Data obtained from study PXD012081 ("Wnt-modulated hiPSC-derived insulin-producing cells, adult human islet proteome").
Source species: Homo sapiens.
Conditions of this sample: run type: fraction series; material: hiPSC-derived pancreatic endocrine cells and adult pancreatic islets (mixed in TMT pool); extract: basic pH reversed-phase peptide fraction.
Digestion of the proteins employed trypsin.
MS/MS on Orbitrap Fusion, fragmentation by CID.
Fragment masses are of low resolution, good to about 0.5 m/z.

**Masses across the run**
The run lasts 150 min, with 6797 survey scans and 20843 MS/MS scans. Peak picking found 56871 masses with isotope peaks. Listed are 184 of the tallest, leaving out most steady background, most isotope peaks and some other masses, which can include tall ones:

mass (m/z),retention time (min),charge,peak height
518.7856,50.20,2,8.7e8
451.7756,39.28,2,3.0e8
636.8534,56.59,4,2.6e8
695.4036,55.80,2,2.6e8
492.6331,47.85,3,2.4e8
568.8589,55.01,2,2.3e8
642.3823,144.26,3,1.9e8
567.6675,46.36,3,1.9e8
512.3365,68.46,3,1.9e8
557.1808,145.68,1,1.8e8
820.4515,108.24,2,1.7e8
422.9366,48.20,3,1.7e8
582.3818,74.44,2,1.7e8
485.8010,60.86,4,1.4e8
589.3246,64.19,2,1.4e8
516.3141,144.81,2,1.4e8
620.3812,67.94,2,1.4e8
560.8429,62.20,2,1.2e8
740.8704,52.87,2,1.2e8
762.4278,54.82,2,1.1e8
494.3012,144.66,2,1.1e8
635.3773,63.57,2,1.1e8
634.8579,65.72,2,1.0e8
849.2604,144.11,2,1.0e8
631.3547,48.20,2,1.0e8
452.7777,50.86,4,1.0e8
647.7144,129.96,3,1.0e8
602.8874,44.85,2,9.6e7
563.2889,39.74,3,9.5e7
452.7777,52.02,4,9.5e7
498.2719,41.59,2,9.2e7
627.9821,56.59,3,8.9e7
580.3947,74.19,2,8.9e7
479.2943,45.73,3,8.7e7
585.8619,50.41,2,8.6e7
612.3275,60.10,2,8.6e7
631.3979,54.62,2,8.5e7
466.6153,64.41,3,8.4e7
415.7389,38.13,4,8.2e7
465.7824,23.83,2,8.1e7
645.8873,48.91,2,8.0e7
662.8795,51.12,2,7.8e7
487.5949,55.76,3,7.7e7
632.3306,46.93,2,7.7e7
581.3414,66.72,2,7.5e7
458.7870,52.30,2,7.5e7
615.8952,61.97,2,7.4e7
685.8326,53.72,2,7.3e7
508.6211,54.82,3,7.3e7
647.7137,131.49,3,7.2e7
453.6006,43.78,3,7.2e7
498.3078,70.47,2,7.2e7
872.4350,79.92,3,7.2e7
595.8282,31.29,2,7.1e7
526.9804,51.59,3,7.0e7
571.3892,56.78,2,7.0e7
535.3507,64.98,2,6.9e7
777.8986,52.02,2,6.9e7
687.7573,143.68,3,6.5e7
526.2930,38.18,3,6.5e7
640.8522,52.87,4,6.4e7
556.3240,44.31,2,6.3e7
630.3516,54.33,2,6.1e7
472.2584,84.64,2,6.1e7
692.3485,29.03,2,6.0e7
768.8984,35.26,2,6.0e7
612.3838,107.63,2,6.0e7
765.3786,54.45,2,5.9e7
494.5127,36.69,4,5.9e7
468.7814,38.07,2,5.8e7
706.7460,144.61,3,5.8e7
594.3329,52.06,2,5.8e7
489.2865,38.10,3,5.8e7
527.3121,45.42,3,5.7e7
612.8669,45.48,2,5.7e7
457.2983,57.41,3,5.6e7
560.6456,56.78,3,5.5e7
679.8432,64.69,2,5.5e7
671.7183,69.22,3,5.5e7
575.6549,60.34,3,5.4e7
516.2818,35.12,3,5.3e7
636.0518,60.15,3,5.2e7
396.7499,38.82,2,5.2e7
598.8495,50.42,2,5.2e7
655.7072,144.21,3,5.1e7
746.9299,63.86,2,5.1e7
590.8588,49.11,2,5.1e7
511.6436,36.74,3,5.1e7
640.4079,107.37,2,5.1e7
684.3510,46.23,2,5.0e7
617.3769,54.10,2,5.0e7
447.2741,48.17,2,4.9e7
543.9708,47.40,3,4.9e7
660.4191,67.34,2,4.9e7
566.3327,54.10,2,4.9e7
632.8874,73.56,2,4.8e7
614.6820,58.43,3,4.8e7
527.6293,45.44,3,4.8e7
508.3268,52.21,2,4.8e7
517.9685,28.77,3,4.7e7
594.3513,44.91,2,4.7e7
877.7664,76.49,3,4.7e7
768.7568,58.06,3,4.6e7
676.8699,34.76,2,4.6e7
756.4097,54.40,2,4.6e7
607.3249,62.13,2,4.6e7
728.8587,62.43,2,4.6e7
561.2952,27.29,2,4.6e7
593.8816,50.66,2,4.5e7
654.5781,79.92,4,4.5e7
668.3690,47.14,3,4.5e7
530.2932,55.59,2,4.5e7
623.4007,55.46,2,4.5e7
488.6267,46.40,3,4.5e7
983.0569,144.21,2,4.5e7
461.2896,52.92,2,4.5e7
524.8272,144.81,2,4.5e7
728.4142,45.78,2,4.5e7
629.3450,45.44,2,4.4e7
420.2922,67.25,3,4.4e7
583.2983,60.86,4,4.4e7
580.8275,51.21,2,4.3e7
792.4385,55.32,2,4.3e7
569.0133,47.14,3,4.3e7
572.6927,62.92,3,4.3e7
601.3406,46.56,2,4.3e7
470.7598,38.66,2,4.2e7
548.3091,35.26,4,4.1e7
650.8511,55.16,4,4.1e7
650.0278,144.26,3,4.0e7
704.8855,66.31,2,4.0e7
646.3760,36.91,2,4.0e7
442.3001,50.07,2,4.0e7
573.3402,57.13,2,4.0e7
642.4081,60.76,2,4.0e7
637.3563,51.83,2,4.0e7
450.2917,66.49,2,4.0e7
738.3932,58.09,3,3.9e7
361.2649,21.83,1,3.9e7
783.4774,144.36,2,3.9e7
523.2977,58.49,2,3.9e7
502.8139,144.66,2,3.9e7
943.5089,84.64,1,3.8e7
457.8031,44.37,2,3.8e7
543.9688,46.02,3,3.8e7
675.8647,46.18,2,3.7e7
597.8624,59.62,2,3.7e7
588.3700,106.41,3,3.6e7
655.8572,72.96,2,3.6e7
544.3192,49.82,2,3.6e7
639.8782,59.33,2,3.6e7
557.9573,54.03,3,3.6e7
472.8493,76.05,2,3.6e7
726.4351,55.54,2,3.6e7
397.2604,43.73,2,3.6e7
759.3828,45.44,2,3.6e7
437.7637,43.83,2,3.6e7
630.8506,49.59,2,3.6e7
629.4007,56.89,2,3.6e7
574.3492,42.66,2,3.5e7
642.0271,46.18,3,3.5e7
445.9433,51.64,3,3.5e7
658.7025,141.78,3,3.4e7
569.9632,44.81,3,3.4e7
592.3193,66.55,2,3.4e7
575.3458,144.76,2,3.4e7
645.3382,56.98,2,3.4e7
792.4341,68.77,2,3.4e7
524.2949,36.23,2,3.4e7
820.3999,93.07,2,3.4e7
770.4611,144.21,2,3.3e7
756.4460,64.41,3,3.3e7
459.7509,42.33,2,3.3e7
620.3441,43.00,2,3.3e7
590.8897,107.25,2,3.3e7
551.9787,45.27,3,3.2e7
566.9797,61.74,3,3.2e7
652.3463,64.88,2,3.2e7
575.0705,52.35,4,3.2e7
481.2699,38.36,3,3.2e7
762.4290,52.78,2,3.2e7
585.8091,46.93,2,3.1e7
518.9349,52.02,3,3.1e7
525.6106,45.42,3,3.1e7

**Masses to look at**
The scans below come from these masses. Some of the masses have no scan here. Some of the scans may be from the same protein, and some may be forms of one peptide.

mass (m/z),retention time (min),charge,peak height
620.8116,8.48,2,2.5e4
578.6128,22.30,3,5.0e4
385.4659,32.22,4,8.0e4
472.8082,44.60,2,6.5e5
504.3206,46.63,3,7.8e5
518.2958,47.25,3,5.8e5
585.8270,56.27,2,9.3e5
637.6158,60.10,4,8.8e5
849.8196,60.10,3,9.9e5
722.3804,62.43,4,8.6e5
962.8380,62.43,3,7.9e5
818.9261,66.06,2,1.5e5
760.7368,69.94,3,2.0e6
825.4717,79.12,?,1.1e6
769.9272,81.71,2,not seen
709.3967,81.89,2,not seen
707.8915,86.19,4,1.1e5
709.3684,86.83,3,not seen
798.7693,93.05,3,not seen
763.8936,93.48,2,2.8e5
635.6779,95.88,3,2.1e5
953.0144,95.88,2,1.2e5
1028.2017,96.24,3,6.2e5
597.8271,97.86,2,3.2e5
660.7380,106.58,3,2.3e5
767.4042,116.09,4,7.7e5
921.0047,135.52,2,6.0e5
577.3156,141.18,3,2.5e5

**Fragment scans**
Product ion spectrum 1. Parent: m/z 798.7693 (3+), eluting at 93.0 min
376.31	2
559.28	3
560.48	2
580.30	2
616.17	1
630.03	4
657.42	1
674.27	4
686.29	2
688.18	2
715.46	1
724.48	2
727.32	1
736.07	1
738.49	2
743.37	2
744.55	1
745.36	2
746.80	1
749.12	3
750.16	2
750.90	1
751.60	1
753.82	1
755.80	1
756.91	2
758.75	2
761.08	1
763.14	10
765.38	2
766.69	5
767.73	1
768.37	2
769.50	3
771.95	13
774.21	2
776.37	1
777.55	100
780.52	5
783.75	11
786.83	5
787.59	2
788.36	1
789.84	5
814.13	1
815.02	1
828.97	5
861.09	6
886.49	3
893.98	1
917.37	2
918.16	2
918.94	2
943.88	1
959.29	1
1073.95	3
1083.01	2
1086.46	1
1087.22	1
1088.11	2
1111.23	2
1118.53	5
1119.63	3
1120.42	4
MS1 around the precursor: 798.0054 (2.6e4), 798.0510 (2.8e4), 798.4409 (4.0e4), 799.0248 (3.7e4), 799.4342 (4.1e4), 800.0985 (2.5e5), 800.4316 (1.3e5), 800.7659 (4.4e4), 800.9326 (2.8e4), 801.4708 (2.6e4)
Putative IDs:
1. [TMT6plex]-TLDDK[TMT6plex]QVLQQC[Carbamidomethyl]M[Oxidation]ATLR [probable]
From: Lysine-specific histone demethylase 2 (KDM1B, Q8NB78)
Matched peaks:
ion	m/z
y_12++	861.09
y_9-H2O	1118.53
b_7++	630.03
b_4	674.27
y_9-H2O isotope	1119.63
b_3	559.28

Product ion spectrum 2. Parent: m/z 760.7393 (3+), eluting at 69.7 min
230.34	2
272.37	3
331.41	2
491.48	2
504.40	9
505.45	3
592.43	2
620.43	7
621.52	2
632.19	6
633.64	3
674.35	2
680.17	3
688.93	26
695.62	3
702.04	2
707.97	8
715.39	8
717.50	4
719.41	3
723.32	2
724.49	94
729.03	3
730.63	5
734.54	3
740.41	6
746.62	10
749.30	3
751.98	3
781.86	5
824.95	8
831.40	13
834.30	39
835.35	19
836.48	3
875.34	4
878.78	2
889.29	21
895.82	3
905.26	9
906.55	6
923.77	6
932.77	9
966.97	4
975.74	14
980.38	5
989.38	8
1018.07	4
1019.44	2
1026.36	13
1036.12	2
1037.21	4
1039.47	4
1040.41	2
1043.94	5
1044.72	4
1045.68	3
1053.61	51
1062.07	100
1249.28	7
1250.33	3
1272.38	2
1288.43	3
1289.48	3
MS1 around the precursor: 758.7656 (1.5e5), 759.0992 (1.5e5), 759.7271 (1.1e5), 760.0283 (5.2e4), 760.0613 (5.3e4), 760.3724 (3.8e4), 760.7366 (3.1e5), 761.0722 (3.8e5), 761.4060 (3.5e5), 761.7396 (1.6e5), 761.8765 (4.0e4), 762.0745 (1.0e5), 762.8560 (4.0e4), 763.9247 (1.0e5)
Putative IDs:
1. [TMT6plex]-TC[Carbamidomethyl]EVDALK[TMT6plex]GTNESLER [secure]
From: Vimentin (VIM, P08670)
Matched peaks:
ion	m/z
b_15++	1053.61
b_5	834.30
b_12++	889.29
b_5 isotope	835.35
y_15++	975.74
y_13++ or y_7-NH3	831.40
y_8 or b_6	905.26
b_13++	932.77
y_4	504.40
y_11-NH3++ or y_11-H2O++	715.39
b_4	719.41
y_4 isotope	505.45

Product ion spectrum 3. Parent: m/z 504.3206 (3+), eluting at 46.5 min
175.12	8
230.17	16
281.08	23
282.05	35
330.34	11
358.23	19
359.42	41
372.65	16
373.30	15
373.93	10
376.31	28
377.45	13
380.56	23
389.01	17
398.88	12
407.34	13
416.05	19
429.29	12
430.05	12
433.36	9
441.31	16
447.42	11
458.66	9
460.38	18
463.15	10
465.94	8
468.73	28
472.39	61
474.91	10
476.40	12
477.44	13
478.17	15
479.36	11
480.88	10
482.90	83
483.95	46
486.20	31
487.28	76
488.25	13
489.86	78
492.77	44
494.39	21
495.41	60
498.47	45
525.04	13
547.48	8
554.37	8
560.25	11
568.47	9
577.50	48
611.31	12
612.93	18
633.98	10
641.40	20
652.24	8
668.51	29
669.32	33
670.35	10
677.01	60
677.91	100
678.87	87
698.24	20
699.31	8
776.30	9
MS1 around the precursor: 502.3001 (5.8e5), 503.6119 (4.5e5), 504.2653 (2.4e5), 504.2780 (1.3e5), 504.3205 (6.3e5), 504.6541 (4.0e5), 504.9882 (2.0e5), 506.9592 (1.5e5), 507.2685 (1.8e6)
Putative IDs:
1. [TMT6plex]-GAPVGSPALK[TMT6plex]R [probable]
From: FRAS1-related extracellular matrix protein 2 (FREM2, Q5SZK8)
Matched peaks:
ion	m/z
y_9++	577.50
p-H2O+++	498.47
b_10++	669.32
b_2	358.23
y_10++	612.93
y_5++	407.34
b_5	611.31
y_1	175.12
b_4	554.37

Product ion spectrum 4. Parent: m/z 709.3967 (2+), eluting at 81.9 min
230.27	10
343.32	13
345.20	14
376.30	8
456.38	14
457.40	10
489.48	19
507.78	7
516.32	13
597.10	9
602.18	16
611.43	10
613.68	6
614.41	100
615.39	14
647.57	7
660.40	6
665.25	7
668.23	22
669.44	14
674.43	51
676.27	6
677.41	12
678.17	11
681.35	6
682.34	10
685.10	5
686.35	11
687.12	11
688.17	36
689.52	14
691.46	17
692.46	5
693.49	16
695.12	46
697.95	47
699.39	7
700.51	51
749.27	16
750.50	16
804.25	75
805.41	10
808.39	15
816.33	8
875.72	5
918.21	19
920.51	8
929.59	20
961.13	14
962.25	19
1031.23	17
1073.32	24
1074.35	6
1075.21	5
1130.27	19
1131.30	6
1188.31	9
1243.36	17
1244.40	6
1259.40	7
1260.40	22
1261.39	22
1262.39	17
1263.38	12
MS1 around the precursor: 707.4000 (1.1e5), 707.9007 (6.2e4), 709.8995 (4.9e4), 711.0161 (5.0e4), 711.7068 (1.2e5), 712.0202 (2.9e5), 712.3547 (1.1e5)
Putative IDs:
1. [TMT6plex]-DGSLSDNLVLR [secure]
From: FRAS1-related extracellular matrix protein 2 (FREM2, Q5SZK8)
Matched peaks:
ion	m/z
y_5	614.41
b_6	804.25
p-H2O++	700.51
y_10	1073.32
y_8	929.59
b_9	1130.27
b_7	918.21
b_8	1031.23
b_10	1243.36
b_4	602.18
b_1	345.20
y_5 isotope	615.39
b_6 isotope	805.41
y_5-NH3	597.10
y_7	816.33
y_10 isotope	1074.35
b_9 isotope	1131.30
b_10 isotope	1244.40

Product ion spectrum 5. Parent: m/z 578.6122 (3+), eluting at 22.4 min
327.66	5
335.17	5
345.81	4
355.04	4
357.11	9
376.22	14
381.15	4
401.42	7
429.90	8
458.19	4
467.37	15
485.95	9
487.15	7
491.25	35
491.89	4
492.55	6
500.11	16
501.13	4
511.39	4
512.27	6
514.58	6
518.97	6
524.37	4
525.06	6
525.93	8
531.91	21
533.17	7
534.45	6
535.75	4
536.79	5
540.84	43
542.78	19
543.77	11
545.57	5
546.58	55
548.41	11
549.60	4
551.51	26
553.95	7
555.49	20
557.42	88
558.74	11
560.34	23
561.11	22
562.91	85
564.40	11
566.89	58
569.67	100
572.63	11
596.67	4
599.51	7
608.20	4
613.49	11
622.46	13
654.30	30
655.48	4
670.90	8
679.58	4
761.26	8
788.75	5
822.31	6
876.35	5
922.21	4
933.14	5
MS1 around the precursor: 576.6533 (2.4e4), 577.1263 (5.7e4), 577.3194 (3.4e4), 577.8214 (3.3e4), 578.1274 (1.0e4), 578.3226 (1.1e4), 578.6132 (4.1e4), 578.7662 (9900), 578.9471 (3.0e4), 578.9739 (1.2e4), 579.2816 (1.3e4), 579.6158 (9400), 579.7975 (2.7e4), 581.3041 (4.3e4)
Putative IDs:
1. [TMT6plex]-QQM[Oxidation]GADGM[Oxidation]YDK[TMT6plex] [secure]
From: Paired box protein Pax-6 (PAX6, P26367)
Matched peaks:
ion	m/z
b_8++	540.84
y_2	491.25
y_3	654.30
y_8++	551.51
b_8-H2O++	531.91
b_7++	467.37
y_1	376.22
b_9++	622.46
b_9-H2O++	613.49
p-H2O+++	572.63
b_10-H2O++	670.90
y_5++ or b_6-H2O++	429.90
b_5	761.26
b_6	876.35
y_3 isotope	655.48

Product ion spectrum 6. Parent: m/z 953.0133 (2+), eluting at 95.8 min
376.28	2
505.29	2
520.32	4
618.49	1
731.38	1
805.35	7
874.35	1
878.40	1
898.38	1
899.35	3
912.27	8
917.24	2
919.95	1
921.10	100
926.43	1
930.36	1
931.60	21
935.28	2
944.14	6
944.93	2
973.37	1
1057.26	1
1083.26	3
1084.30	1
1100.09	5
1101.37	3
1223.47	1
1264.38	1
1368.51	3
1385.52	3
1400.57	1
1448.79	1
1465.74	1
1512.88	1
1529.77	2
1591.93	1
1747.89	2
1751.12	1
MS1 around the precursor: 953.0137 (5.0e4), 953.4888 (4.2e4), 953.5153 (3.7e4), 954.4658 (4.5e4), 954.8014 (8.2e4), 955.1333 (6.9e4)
Putative IDs:
1. [TMT6plex]-YTM[Oxidation]YQNQLLEK[TMT6plex] [probable]
From: Serine/threonine-protein kinase SMG1 (SMG1, Q96Q15)
Matched peaks:
ion	m/z
p-H2O++	944.14
y_1	376.28
b_10	1529.77
y_2	505.29

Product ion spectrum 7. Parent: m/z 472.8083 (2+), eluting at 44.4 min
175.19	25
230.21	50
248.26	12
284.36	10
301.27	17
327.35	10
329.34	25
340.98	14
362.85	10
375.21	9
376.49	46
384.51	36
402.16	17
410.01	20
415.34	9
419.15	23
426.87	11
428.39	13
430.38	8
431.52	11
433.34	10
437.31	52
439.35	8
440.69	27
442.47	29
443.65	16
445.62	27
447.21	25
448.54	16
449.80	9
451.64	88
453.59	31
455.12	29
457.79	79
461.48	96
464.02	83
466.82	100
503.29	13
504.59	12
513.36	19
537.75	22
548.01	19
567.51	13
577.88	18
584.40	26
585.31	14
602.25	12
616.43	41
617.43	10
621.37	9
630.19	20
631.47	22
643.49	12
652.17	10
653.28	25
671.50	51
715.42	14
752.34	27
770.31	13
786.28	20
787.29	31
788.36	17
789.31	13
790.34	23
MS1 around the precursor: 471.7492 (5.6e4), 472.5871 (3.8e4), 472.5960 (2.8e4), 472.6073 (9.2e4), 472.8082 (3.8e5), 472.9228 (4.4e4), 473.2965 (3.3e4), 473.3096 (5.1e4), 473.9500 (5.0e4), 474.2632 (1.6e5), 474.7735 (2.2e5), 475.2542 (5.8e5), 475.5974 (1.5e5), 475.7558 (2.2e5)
Putative IDs:
1. [TMT6plex]-VLAASVR [secure]
From: Zinc finger protein 787 (ZNF787, Q6DD87)
Matched peaks:
ion	m/z
p-H2O++	464.02
b_5	671.50
y_6	616.43
b_2	442.47
b_4	584.40
b_1	329.34
y_1	175.19
b_3	513.36
a_1	301.27
y_5	503.29
y_6 isotope	617.43
y_4-NH3	415.34

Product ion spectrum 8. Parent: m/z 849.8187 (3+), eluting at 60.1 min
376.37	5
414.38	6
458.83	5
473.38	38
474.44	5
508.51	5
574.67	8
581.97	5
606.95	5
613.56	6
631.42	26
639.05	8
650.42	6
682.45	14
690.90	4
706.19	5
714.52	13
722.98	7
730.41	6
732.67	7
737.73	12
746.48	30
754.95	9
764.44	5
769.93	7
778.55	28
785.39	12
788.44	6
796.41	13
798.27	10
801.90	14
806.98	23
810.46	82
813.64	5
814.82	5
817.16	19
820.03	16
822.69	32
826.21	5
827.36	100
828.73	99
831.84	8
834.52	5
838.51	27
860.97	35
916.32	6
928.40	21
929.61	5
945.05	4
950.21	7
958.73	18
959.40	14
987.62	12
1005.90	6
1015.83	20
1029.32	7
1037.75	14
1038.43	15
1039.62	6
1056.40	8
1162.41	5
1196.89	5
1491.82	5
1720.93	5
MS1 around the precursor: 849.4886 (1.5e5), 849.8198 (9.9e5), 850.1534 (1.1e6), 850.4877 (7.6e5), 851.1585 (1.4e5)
Putative IDs:
1. [TMT6plex]-K[TMT6plex]TEVVM[Oxidation]NSQQTPVGTPK[TMT6plex] [secure]
From: Paralemmin-1 (PALM, O75781)
Matched peaks:
ion	m/z
y_6	827.36
b_10++	810.46
y_2	473.38
b_11++	860.97
b_9++	746.48
y_4	631.42
y_7	928.40
b_5	1015.83
b_13++	958.73
b_15++	1037.75
b_8++	682.45
b_10-NH3++ or b_10-H2O++	801.90
b_14++ or a_5	987.62
b_9-H2O++ or b_9-NH3++	737.73
y_8	1056.40
b_7++	639.05
y_6++	414.38
y_5	730.41
b_5++	508.51
b_6++	581.97
b_11	1720.93
y_2 isotope	474.44
y_1	376.37
b_4++	458.83
b_9	1491.82

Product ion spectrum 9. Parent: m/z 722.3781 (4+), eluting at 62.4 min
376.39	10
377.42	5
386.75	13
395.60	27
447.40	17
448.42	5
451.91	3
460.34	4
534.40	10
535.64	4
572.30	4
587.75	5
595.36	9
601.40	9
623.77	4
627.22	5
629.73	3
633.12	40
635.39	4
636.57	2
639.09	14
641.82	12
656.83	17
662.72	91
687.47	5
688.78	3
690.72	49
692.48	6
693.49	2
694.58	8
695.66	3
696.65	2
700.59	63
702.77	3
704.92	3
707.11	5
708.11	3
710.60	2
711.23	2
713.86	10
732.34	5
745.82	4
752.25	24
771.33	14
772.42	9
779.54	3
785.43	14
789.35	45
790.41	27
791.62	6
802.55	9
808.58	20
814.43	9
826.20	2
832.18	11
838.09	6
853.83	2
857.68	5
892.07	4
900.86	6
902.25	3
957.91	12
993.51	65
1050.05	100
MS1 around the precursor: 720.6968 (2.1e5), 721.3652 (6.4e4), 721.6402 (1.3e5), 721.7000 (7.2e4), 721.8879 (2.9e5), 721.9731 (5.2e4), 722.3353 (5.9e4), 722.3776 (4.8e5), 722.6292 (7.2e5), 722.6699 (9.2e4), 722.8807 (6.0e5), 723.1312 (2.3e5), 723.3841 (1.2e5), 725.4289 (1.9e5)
Putative IDs:
1. [TMT6plex]-SREEDQQASNQPNSIALPGTSAK[TMT6plex] [secure]
From: Developmental pluripotency-associated protein 4 (DPPA4, Q7L190)
Matched peaks:
ion	m/z
y_6	789.35
y_6++	395.60
y_6 isotope	790.41
b_11++	752.25
y_2	447.40
b_15++	957.91
y_1	376.39
y_3	534.40
y_14++	814.43
y_5	692.48
y_2 isotope	448.42
y_5 isotope	693.49

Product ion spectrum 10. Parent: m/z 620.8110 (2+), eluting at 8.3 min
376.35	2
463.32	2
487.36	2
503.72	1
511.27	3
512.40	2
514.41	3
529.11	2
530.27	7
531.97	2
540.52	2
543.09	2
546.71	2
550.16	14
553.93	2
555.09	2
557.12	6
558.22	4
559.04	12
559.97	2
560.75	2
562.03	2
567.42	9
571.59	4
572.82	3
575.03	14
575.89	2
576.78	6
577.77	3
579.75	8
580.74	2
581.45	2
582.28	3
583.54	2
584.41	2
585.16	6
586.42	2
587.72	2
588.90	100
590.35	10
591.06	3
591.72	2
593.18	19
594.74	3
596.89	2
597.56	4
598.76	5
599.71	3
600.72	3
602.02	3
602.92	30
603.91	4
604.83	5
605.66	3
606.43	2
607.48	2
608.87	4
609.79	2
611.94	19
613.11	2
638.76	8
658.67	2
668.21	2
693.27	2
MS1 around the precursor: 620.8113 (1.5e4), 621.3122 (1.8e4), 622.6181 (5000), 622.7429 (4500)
Putative IDs: no reliable match

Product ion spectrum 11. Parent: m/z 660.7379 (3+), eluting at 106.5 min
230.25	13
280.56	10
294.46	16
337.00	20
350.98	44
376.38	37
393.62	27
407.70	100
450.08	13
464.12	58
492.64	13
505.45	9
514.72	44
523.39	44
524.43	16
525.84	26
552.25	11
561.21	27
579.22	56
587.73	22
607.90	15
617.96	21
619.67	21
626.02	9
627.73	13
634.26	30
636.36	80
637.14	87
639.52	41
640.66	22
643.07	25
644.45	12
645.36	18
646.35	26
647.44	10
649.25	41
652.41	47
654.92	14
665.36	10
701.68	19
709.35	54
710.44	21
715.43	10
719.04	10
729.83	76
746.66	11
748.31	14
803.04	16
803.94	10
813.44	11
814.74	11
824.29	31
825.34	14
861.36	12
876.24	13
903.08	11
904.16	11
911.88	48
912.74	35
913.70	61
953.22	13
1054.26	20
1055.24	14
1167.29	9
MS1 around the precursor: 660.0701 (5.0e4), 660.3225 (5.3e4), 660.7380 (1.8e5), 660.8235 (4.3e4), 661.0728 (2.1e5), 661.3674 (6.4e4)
Putative IDs:
1. [TMT6plex]-K[TMT6plex]IIITEDGEFK[TMT6plex] [secure]
From: DNA-directed RNA polymerase II subunit RPB1 (POLR2A, P24928)
Matched peaks:
ion	m/z
b_3++	407.70
b_7++	636.36
b_9++	729.83
b_4++	464.12
b_6++	579.22
y_4	709.35
y_3	652.41
b_5++	514.72
y_2	523.39
b_2++	350.98
y_1	376.38
y_5	824.29
y_4 isotope	710.44
b_1++	294.46
y_2 isotope	524.43
b_10++	803.04
y_5 isotope	825.34
p-H2O+++	654.92
b_3	813.44
b_8++	665.36
y_2-H2O or b_5-H2O++	505.45

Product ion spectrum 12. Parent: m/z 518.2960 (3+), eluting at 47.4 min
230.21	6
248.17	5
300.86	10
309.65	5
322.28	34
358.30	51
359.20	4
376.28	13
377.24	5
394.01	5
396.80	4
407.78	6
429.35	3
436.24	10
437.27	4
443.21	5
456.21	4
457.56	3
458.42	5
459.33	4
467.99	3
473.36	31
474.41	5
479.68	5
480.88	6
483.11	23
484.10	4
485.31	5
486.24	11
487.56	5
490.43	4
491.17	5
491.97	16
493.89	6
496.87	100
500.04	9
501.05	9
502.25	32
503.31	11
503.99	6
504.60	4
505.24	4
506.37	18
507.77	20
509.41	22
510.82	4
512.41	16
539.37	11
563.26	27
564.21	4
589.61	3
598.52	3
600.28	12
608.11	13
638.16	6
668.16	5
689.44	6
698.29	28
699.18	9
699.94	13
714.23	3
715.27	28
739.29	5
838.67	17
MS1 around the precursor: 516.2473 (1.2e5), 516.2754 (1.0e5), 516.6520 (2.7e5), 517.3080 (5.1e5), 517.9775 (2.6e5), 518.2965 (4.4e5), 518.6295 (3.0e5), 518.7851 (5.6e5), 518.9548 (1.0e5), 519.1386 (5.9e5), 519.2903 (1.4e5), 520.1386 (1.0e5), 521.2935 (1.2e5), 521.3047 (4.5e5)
Putative IDs:
1. [TMT6plex]-VRDDVAEYK[TMT6plex] [secure]
From: Bystin (BYSL, Q13895)
Matched peaks:
ion	m/z
b_4++ or y_1-H2O	358.30
b_4	715.27
b_7++	507.77
y_5	838.67
p-H2O+++	512.41
y_1	376.28
b_3	600.28
y_2	539.37
b_3++	300.86
b_5++	407.78
y_4	739.29
b_2	485.31
b_6++	443.21
y_1 isotope	377.24

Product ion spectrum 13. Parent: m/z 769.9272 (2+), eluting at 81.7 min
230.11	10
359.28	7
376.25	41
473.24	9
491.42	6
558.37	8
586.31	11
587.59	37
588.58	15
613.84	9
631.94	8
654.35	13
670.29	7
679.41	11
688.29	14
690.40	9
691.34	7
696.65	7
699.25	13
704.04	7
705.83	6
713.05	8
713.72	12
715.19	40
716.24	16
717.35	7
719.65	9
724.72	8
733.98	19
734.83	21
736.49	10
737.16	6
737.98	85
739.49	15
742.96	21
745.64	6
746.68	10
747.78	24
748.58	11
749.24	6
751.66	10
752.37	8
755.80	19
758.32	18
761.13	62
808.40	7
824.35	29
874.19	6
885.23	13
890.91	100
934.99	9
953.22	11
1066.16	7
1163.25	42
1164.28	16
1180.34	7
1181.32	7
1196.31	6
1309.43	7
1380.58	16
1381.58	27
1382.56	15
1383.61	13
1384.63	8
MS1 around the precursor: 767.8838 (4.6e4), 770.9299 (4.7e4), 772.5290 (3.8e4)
Putative IDs:
1. [TMT6plex]-ENLEGLYDK[TMT6plex] [secure]
From: Required for meiotic nuclear division protein 1 homolog (RMND1, Q9NWS8)
Matched peaks:
ion	m/z
p-H2O++	761.13
b_8	1163.25
y_1	376.25
b_4	715.19
y_5	824.35
b_8 isotope	1164.28
b_4 isotope	716.24
y_3	654.35
b_6	885.23
y_6	953.22
b_3	586.31
b_2	473.24
a_3	558.37
y_8	1180.34
y_2	491.42
y_4-H2O	749.24

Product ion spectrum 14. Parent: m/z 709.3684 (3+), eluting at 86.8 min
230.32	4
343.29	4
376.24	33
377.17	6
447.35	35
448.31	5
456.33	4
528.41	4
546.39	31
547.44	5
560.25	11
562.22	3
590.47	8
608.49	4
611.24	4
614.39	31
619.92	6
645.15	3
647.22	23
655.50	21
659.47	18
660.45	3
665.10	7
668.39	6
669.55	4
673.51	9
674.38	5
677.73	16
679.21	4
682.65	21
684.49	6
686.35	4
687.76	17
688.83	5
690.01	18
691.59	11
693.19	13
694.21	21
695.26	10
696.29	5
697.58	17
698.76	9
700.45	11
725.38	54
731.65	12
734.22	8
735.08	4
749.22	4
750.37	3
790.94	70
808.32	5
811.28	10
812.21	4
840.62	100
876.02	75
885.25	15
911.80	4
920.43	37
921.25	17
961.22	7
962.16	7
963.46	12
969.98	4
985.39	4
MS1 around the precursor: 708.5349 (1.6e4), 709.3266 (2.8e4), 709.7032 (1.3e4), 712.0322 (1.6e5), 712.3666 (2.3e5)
Putative IDs:
1. [TMT6plex]-M[Oxidation]QTEEVC[Carbamidomethyl]DASAIVAK[TMT6plex] [probable]
From: DENN domain-containing protein 4C (DENND4C, Q5VZ89)
Matched peaks:
ion	m/z
b_13++	840.62
b_12++	790.94
b_11-H2O++	725.38
y_2	447.35
y_1	376.24
y_3	546.39
b_9++	655.50
y_4	659.47
b_10-H2O++	690.01
b_6	963.46
y_13++	811.28
b_8++	619.92
y_3 isotope	547.44
y_2 isotope	448.31
y_3-H2O	528.41
y_4 isotope	660.45
b_7++	562.22

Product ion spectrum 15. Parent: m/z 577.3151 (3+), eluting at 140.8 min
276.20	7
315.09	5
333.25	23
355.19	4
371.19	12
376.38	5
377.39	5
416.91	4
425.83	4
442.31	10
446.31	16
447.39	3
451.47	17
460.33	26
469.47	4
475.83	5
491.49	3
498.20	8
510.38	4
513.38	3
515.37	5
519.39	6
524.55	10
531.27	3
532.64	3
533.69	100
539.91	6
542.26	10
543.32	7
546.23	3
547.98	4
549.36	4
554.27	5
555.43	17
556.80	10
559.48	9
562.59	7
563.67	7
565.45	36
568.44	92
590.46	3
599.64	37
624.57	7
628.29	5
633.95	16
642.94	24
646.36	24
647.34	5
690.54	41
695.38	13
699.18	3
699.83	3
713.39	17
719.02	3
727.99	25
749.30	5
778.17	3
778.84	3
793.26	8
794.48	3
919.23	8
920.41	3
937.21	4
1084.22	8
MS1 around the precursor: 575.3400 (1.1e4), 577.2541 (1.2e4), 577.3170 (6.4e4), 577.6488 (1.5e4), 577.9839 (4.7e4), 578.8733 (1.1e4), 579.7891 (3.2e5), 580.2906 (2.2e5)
Putative IDs:
1. [TMT6plex]-GYLGETSFISIGTR [secure]
From: FRAS1-related extracellular matrix protein 2 (FREM2, Q5SZK8)
Matched peaks:
ion	m/z
b_8-H2O++ or y_5	533.69
b_11-H2O++	690.54
b_9++	599.64
b_7-H2O++	460.33
b_12++	727.99
b_10++	642.94
y_6	646.36
y_3	333.25
y_13-H2O++	713.39
y_4	446.31
b_10-H2O++	633.95
y_7	793.26
y_2	276.20
b_5	749.30
y_5-H2O	515.37
y_6 isotope	647.34
b_7++	469.47
y_9++	491.49
y_4 isotope	447.39

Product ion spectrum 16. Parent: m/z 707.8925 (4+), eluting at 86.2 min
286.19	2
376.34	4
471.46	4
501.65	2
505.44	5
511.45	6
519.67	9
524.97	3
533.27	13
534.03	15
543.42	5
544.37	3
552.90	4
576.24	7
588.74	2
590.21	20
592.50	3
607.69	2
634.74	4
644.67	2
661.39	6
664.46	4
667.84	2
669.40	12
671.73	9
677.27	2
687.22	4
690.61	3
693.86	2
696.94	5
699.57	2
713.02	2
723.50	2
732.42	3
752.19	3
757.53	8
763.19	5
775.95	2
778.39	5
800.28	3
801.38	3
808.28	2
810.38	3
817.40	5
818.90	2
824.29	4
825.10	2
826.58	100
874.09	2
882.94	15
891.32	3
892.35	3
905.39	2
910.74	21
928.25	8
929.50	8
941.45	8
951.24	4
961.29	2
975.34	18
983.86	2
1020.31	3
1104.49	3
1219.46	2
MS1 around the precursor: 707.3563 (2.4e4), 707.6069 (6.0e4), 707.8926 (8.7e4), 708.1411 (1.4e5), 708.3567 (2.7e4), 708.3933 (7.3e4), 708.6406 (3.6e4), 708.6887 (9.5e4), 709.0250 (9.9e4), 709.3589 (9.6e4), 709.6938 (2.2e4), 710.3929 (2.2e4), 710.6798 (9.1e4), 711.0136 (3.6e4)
Putative IDs:
1. [TMT6plex]-VVDQEQHLPEK[TMT6plex]QDTFAEK[TMT6plex] [secure]
From: Intermembrane lipid transfer protein VPS13A (VPS13A, Q96RL7)
Matched peaks:
ion	m/z
b_6-H2O	910.74
b_8++	590.21
y_11++	882.94
b_7++	533.27
b_13+++	669.40
b_3	543.42
y_2	505.44
y_12++	951.24
y_1	376.34
y_4	723.50

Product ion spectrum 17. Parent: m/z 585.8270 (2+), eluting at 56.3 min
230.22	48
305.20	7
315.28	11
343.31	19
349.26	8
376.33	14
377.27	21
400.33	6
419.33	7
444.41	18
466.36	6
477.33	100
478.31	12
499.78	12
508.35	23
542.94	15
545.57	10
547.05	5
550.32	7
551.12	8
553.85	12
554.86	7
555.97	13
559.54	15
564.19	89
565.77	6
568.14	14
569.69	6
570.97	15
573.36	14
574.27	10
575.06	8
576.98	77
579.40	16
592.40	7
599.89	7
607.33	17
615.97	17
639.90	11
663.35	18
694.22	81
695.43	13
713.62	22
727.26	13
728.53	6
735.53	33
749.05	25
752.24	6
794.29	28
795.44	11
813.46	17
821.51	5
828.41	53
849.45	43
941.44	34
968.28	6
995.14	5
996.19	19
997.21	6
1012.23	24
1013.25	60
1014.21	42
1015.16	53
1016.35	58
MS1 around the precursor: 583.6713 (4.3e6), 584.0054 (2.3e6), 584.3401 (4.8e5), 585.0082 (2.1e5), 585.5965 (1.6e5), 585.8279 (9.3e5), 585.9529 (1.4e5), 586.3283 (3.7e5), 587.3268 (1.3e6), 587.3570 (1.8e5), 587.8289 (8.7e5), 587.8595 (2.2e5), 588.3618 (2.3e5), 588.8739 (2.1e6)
Putative IDs:
1. [TMT6plex]-LTYQNFR [secure]
From: FRAS1-related extracellular matrix protein 2 (FREM2, Q5SZK8)
Matched peaks:
ion	m/z
y_4	564.19
p-H2O++	576.98
y_6	828.41
b_5	849.45
b_4	735.53
b_1	343.31
b_2	444.41
b_3	607.33
a_3	579.40
y_5	727.26
a_1	315.28
y_3-NH3	419.33
y_2-NH3	305.20
a_5	821.51

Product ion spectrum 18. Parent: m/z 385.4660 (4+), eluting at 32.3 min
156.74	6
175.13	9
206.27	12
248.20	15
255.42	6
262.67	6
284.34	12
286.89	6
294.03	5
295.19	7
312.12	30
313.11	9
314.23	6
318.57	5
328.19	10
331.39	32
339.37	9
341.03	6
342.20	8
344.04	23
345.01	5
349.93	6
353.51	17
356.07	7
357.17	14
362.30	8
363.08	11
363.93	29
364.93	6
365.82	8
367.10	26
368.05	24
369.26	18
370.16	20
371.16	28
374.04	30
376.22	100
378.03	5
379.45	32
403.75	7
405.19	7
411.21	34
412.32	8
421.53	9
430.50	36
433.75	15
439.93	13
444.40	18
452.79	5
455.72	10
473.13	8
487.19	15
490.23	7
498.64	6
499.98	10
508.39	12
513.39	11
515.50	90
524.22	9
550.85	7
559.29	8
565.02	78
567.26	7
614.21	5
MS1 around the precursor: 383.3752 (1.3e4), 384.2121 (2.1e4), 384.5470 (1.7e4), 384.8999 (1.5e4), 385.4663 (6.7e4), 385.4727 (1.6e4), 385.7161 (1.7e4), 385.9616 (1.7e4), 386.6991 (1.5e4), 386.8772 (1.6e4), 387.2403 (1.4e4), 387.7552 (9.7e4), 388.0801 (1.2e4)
Putative IDs:
1. [TMT6plex]-C[Carbamidomethyl]RDPTLGVVHR [secure]
From: SPARC-related modular calcium-binding protein 1 (SMOC1, Q9H4F8)
Matched peaks:
ion	m/z
b_7++	515.50
b_8++	565.02
b_5++	430.50
y_3	411.21
b_3++	331.39
y_2	312.12
y_8++	439.93
y_5++	284.34
y_3++	206.27
y_1	175.13
y_3 isotope	412.32
a_1	362.30
y_2-NH3	295.19
y_5	567.26

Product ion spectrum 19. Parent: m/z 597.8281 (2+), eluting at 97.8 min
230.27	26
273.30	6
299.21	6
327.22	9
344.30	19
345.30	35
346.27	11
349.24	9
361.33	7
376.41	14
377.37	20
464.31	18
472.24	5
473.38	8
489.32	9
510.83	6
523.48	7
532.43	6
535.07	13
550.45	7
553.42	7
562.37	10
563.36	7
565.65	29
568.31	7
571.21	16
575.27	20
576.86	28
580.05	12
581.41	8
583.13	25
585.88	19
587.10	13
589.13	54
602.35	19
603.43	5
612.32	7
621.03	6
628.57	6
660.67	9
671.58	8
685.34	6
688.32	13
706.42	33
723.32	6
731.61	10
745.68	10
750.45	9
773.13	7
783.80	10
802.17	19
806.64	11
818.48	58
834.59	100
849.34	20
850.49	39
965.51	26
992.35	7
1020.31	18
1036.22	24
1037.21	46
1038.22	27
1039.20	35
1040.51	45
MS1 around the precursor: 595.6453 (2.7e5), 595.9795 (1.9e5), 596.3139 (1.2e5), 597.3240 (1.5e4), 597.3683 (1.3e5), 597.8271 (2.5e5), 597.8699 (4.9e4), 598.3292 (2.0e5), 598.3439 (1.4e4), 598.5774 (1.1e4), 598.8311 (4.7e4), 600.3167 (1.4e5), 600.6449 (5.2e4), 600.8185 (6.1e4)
Putative IDs:
1. [TMT6plex]-FSELQWR [secure]
From: Protein O-mannosyl-transferase 1 (POMT1, Q9Y6A1)
Matched peaks:
ion	m/z
b_5	834.59
y_6	818.48
p-H2O++	589.13
b_4	706.42
b_1	377.37
b_3-H2O	575.27
y_4	602.35
b_2	464.31
a_1	349.24
y_3	489.32
y_2	361.33
y_4 isotope	603.43
y_3-NH3	472.24

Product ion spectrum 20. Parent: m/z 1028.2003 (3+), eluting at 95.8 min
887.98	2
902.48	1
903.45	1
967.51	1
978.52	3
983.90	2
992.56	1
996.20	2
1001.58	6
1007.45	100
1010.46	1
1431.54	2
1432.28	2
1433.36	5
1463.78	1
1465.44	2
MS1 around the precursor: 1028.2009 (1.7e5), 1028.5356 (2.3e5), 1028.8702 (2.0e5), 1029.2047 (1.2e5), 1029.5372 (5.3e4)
Putative IDs:
1. [TMT6plex]-EK[TMT6plex]LQEEM[Oxidation]LQREEAENTLQSFR [uncertain]
From: Vimentin (VIM, P08670), if the peptide is right
Matched peaks: nothing assigned

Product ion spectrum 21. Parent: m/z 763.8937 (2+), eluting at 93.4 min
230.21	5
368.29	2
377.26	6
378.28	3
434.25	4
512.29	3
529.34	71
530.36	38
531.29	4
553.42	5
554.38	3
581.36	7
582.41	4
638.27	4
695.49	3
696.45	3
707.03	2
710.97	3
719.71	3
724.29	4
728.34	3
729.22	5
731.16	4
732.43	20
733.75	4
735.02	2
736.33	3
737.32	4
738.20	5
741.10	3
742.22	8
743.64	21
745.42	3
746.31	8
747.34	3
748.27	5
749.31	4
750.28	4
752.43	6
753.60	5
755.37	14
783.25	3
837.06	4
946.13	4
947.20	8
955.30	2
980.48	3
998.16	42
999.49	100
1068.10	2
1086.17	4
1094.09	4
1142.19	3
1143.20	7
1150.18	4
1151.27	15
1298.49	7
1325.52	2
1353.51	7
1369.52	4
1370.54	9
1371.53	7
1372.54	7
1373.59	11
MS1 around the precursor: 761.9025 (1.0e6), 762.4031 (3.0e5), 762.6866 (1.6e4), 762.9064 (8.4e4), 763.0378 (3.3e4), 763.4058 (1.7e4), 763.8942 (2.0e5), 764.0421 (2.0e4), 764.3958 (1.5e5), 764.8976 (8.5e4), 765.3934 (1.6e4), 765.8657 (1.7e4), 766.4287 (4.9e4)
Putative IDs:
1. [TMT6plex]-FGFGGSTDSGPIR [secure]
From: Disintegrin and metalloproteinase domain-containing protein 12 (ADAM12, O43184)
Matched peaks:
ion	m/z
y_5	529.34
b_8	998.16
b_3	581.36
b_1	377.26
a_3	553.42
b_4	638.27
b_2	434.25
y_5-NH3	512.29
y_7-NH3	728.34
b_5	695.49
b_8-H2O	980.48
y_7	745.42
y_3-NH3	368.29

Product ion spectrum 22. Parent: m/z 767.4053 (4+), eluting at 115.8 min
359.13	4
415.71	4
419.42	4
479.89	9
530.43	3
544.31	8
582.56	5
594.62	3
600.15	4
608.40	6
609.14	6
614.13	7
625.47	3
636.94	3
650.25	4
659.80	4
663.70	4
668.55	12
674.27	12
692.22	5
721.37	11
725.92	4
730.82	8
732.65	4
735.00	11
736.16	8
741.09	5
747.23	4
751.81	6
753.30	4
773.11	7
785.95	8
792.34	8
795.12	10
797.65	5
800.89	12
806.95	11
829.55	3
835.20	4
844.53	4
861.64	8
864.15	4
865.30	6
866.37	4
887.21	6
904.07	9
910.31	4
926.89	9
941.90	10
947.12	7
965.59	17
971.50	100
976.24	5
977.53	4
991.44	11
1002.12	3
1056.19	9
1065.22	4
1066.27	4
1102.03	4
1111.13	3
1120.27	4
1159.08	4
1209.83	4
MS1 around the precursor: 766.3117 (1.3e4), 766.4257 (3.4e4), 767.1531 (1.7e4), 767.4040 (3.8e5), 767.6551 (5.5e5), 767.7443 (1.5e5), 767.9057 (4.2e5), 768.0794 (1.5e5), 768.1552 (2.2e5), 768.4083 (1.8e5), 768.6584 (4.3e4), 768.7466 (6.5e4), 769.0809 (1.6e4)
Putative IDs:
1. [TMT6plex]-EK[TMT6plex]LQEEMLQREEAENTLQSFR [secure]
From: Vimentin (VIM, P08670)
Matched peaks:
ion	m/z
b_7++	674.27
y_16++	991.44
b_14+++	735.00
y_15++	926.89
b_5++	544.31
y_5	650.25
b_1	359.13
b_3	829.55

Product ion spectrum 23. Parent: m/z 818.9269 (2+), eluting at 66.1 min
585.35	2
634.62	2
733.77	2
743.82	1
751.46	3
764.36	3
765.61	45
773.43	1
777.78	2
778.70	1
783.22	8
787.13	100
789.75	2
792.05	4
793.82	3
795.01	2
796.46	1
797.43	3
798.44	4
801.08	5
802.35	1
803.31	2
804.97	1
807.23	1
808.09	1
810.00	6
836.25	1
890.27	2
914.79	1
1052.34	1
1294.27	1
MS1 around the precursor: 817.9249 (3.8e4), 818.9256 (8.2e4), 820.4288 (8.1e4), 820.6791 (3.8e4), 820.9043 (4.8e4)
Putative IDs:
1. [TMT6plex]-LLESEAM[Oxidation]NESLR [probable]
From: Kinesin-like protein KIF21B (KIF21B, O75037)
Matched peaks:
ion	m/z
y_6	765.61
b_5-H2O	783.22
p-H2O++	810.00
b_3	585.35

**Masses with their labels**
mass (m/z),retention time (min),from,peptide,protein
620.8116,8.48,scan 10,unlabelled,-
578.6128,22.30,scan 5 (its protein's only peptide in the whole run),[TMT6plex]-QQM[Oxidation]GADGM[Oxidation]YDK[TMT6plex],PAX6 (rests on one peptide)
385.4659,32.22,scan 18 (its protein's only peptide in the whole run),[TMT6plex]-C[Carbamidomethyl]RDPTLGVVHR,SMOC1 (rests on one peptide)
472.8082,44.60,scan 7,[TMT6plex]-VLAASVR,ZNF787
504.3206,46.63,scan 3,[TMT6plex]-GAPVGSPALK[TMT6plex]R,FREM2
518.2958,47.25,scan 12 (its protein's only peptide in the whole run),[TMT6plex]-VRDDVAEYK[TMT6plex],BYSL (rests on one peptide)
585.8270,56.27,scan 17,[TMT6plex]-LTYQNFR,FREM2
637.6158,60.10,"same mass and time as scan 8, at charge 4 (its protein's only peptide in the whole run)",[TMT6plex]-K[TMT6plex]TEVVM[Oxidation]NSQQTPVGTPK[TMT6plex],PALM (rests on one peptide)
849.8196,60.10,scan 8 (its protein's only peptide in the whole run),[TMT6plex]-K[TMT6plex]TEVVM[Oxidation]NSQQTPVGTPK[TMT6plex],PALM (rests on one peptide)
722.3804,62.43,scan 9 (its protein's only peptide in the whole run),[TMT6plex]-SREEDQQASNQPNSIALPGTSAK[TMT6plex],DPPA4 (rests on one peptide)
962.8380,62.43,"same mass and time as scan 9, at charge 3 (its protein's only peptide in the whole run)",[TMT6plex]-SREEDQQASNQPNSIALPGTSAK[TMT6plex],DPPA4 (rests on one peptide)
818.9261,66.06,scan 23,[TMT6plex]-LLESEAM[Oxidation]NESLR,KIF21B
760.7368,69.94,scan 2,[TMT6plex]-TC[Carbamidomethyl]EVDALK[TMT6plex]GTNESLER,VIM
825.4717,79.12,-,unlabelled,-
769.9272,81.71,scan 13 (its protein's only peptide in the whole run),[TMT6plex]-ENLEGLYDK[TMT6plex],RMND1 (rests on one peptide)
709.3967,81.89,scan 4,[TMT6plex]-DGSLSDNLVLR,FREM2
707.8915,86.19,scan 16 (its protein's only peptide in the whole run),[TMT6plex]-VVDQEQHLPEK[TMT6plex]QDTFAEK[TMT6plex],VPS13A (rests on one peptide)
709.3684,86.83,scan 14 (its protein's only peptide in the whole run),[TMT6plex]-M[Oxidation]QTEEVC[Carbamidomethyl]DASAIVAK[TMT6plex],DENND4C (rests on one peptide)
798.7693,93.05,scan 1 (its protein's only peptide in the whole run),[TMT6plex]-TLDDK[TMT6plex]QVLQQC[Carbamidomethyl]M[Oxidation]ATLR,KDM1B (rests on one peptide)
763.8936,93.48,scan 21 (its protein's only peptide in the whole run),[TMT6plex]-FGFGGSTDSGPIR,ADAM12 (rests on one peptide)
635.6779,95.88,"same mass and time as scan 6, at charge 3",[TMT6plex]-YTM[Oxidation]YQNQLLEK[TMT6plex],SMG1
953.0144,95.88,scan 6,[TMT6plex]-YTM[Oxidation]YQNQLLEK[TMT6plex],SMG1
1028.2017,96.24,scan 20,[TMT6plex]-EK[TMT6plex]LQEEM[Oxidation]LQREEAENTLQSFR (uncertain),"VIM, if the peptide is right"
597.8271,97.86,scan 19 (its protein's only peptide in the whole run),[TMT6plex]-FSELQWR,POMT1 (rests on one peptide)
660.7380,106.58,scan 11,[TMT6plex]-K[TMT6plex]IIITEDGEFK[TMT6plex],POLR2A
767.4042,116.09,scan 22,[TMT6plex]-EK[TMT6plex]LQEEMLQREEAENTLQSFR,VIM
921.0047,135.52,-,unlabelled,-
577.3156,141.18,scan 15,[TMT6plex]-GYLGETSFISIGTR,FREM2

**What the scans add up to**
- Scans 2 and 22: 2 peptides of Vimentin (VIM, P08670). These scans cover residues 187-207 and 327-342 of its 466 residues. Scan 20 may belong here too.
- Scans 3, 4, 15 and 17: 4 peptides of FRAS1-related extracellular matrix protein 2 (FREM2, Q5SZK8). These scans cover residues 290-300, 525-535, 1759-1765 and 1795-1808 of its 3169 residues.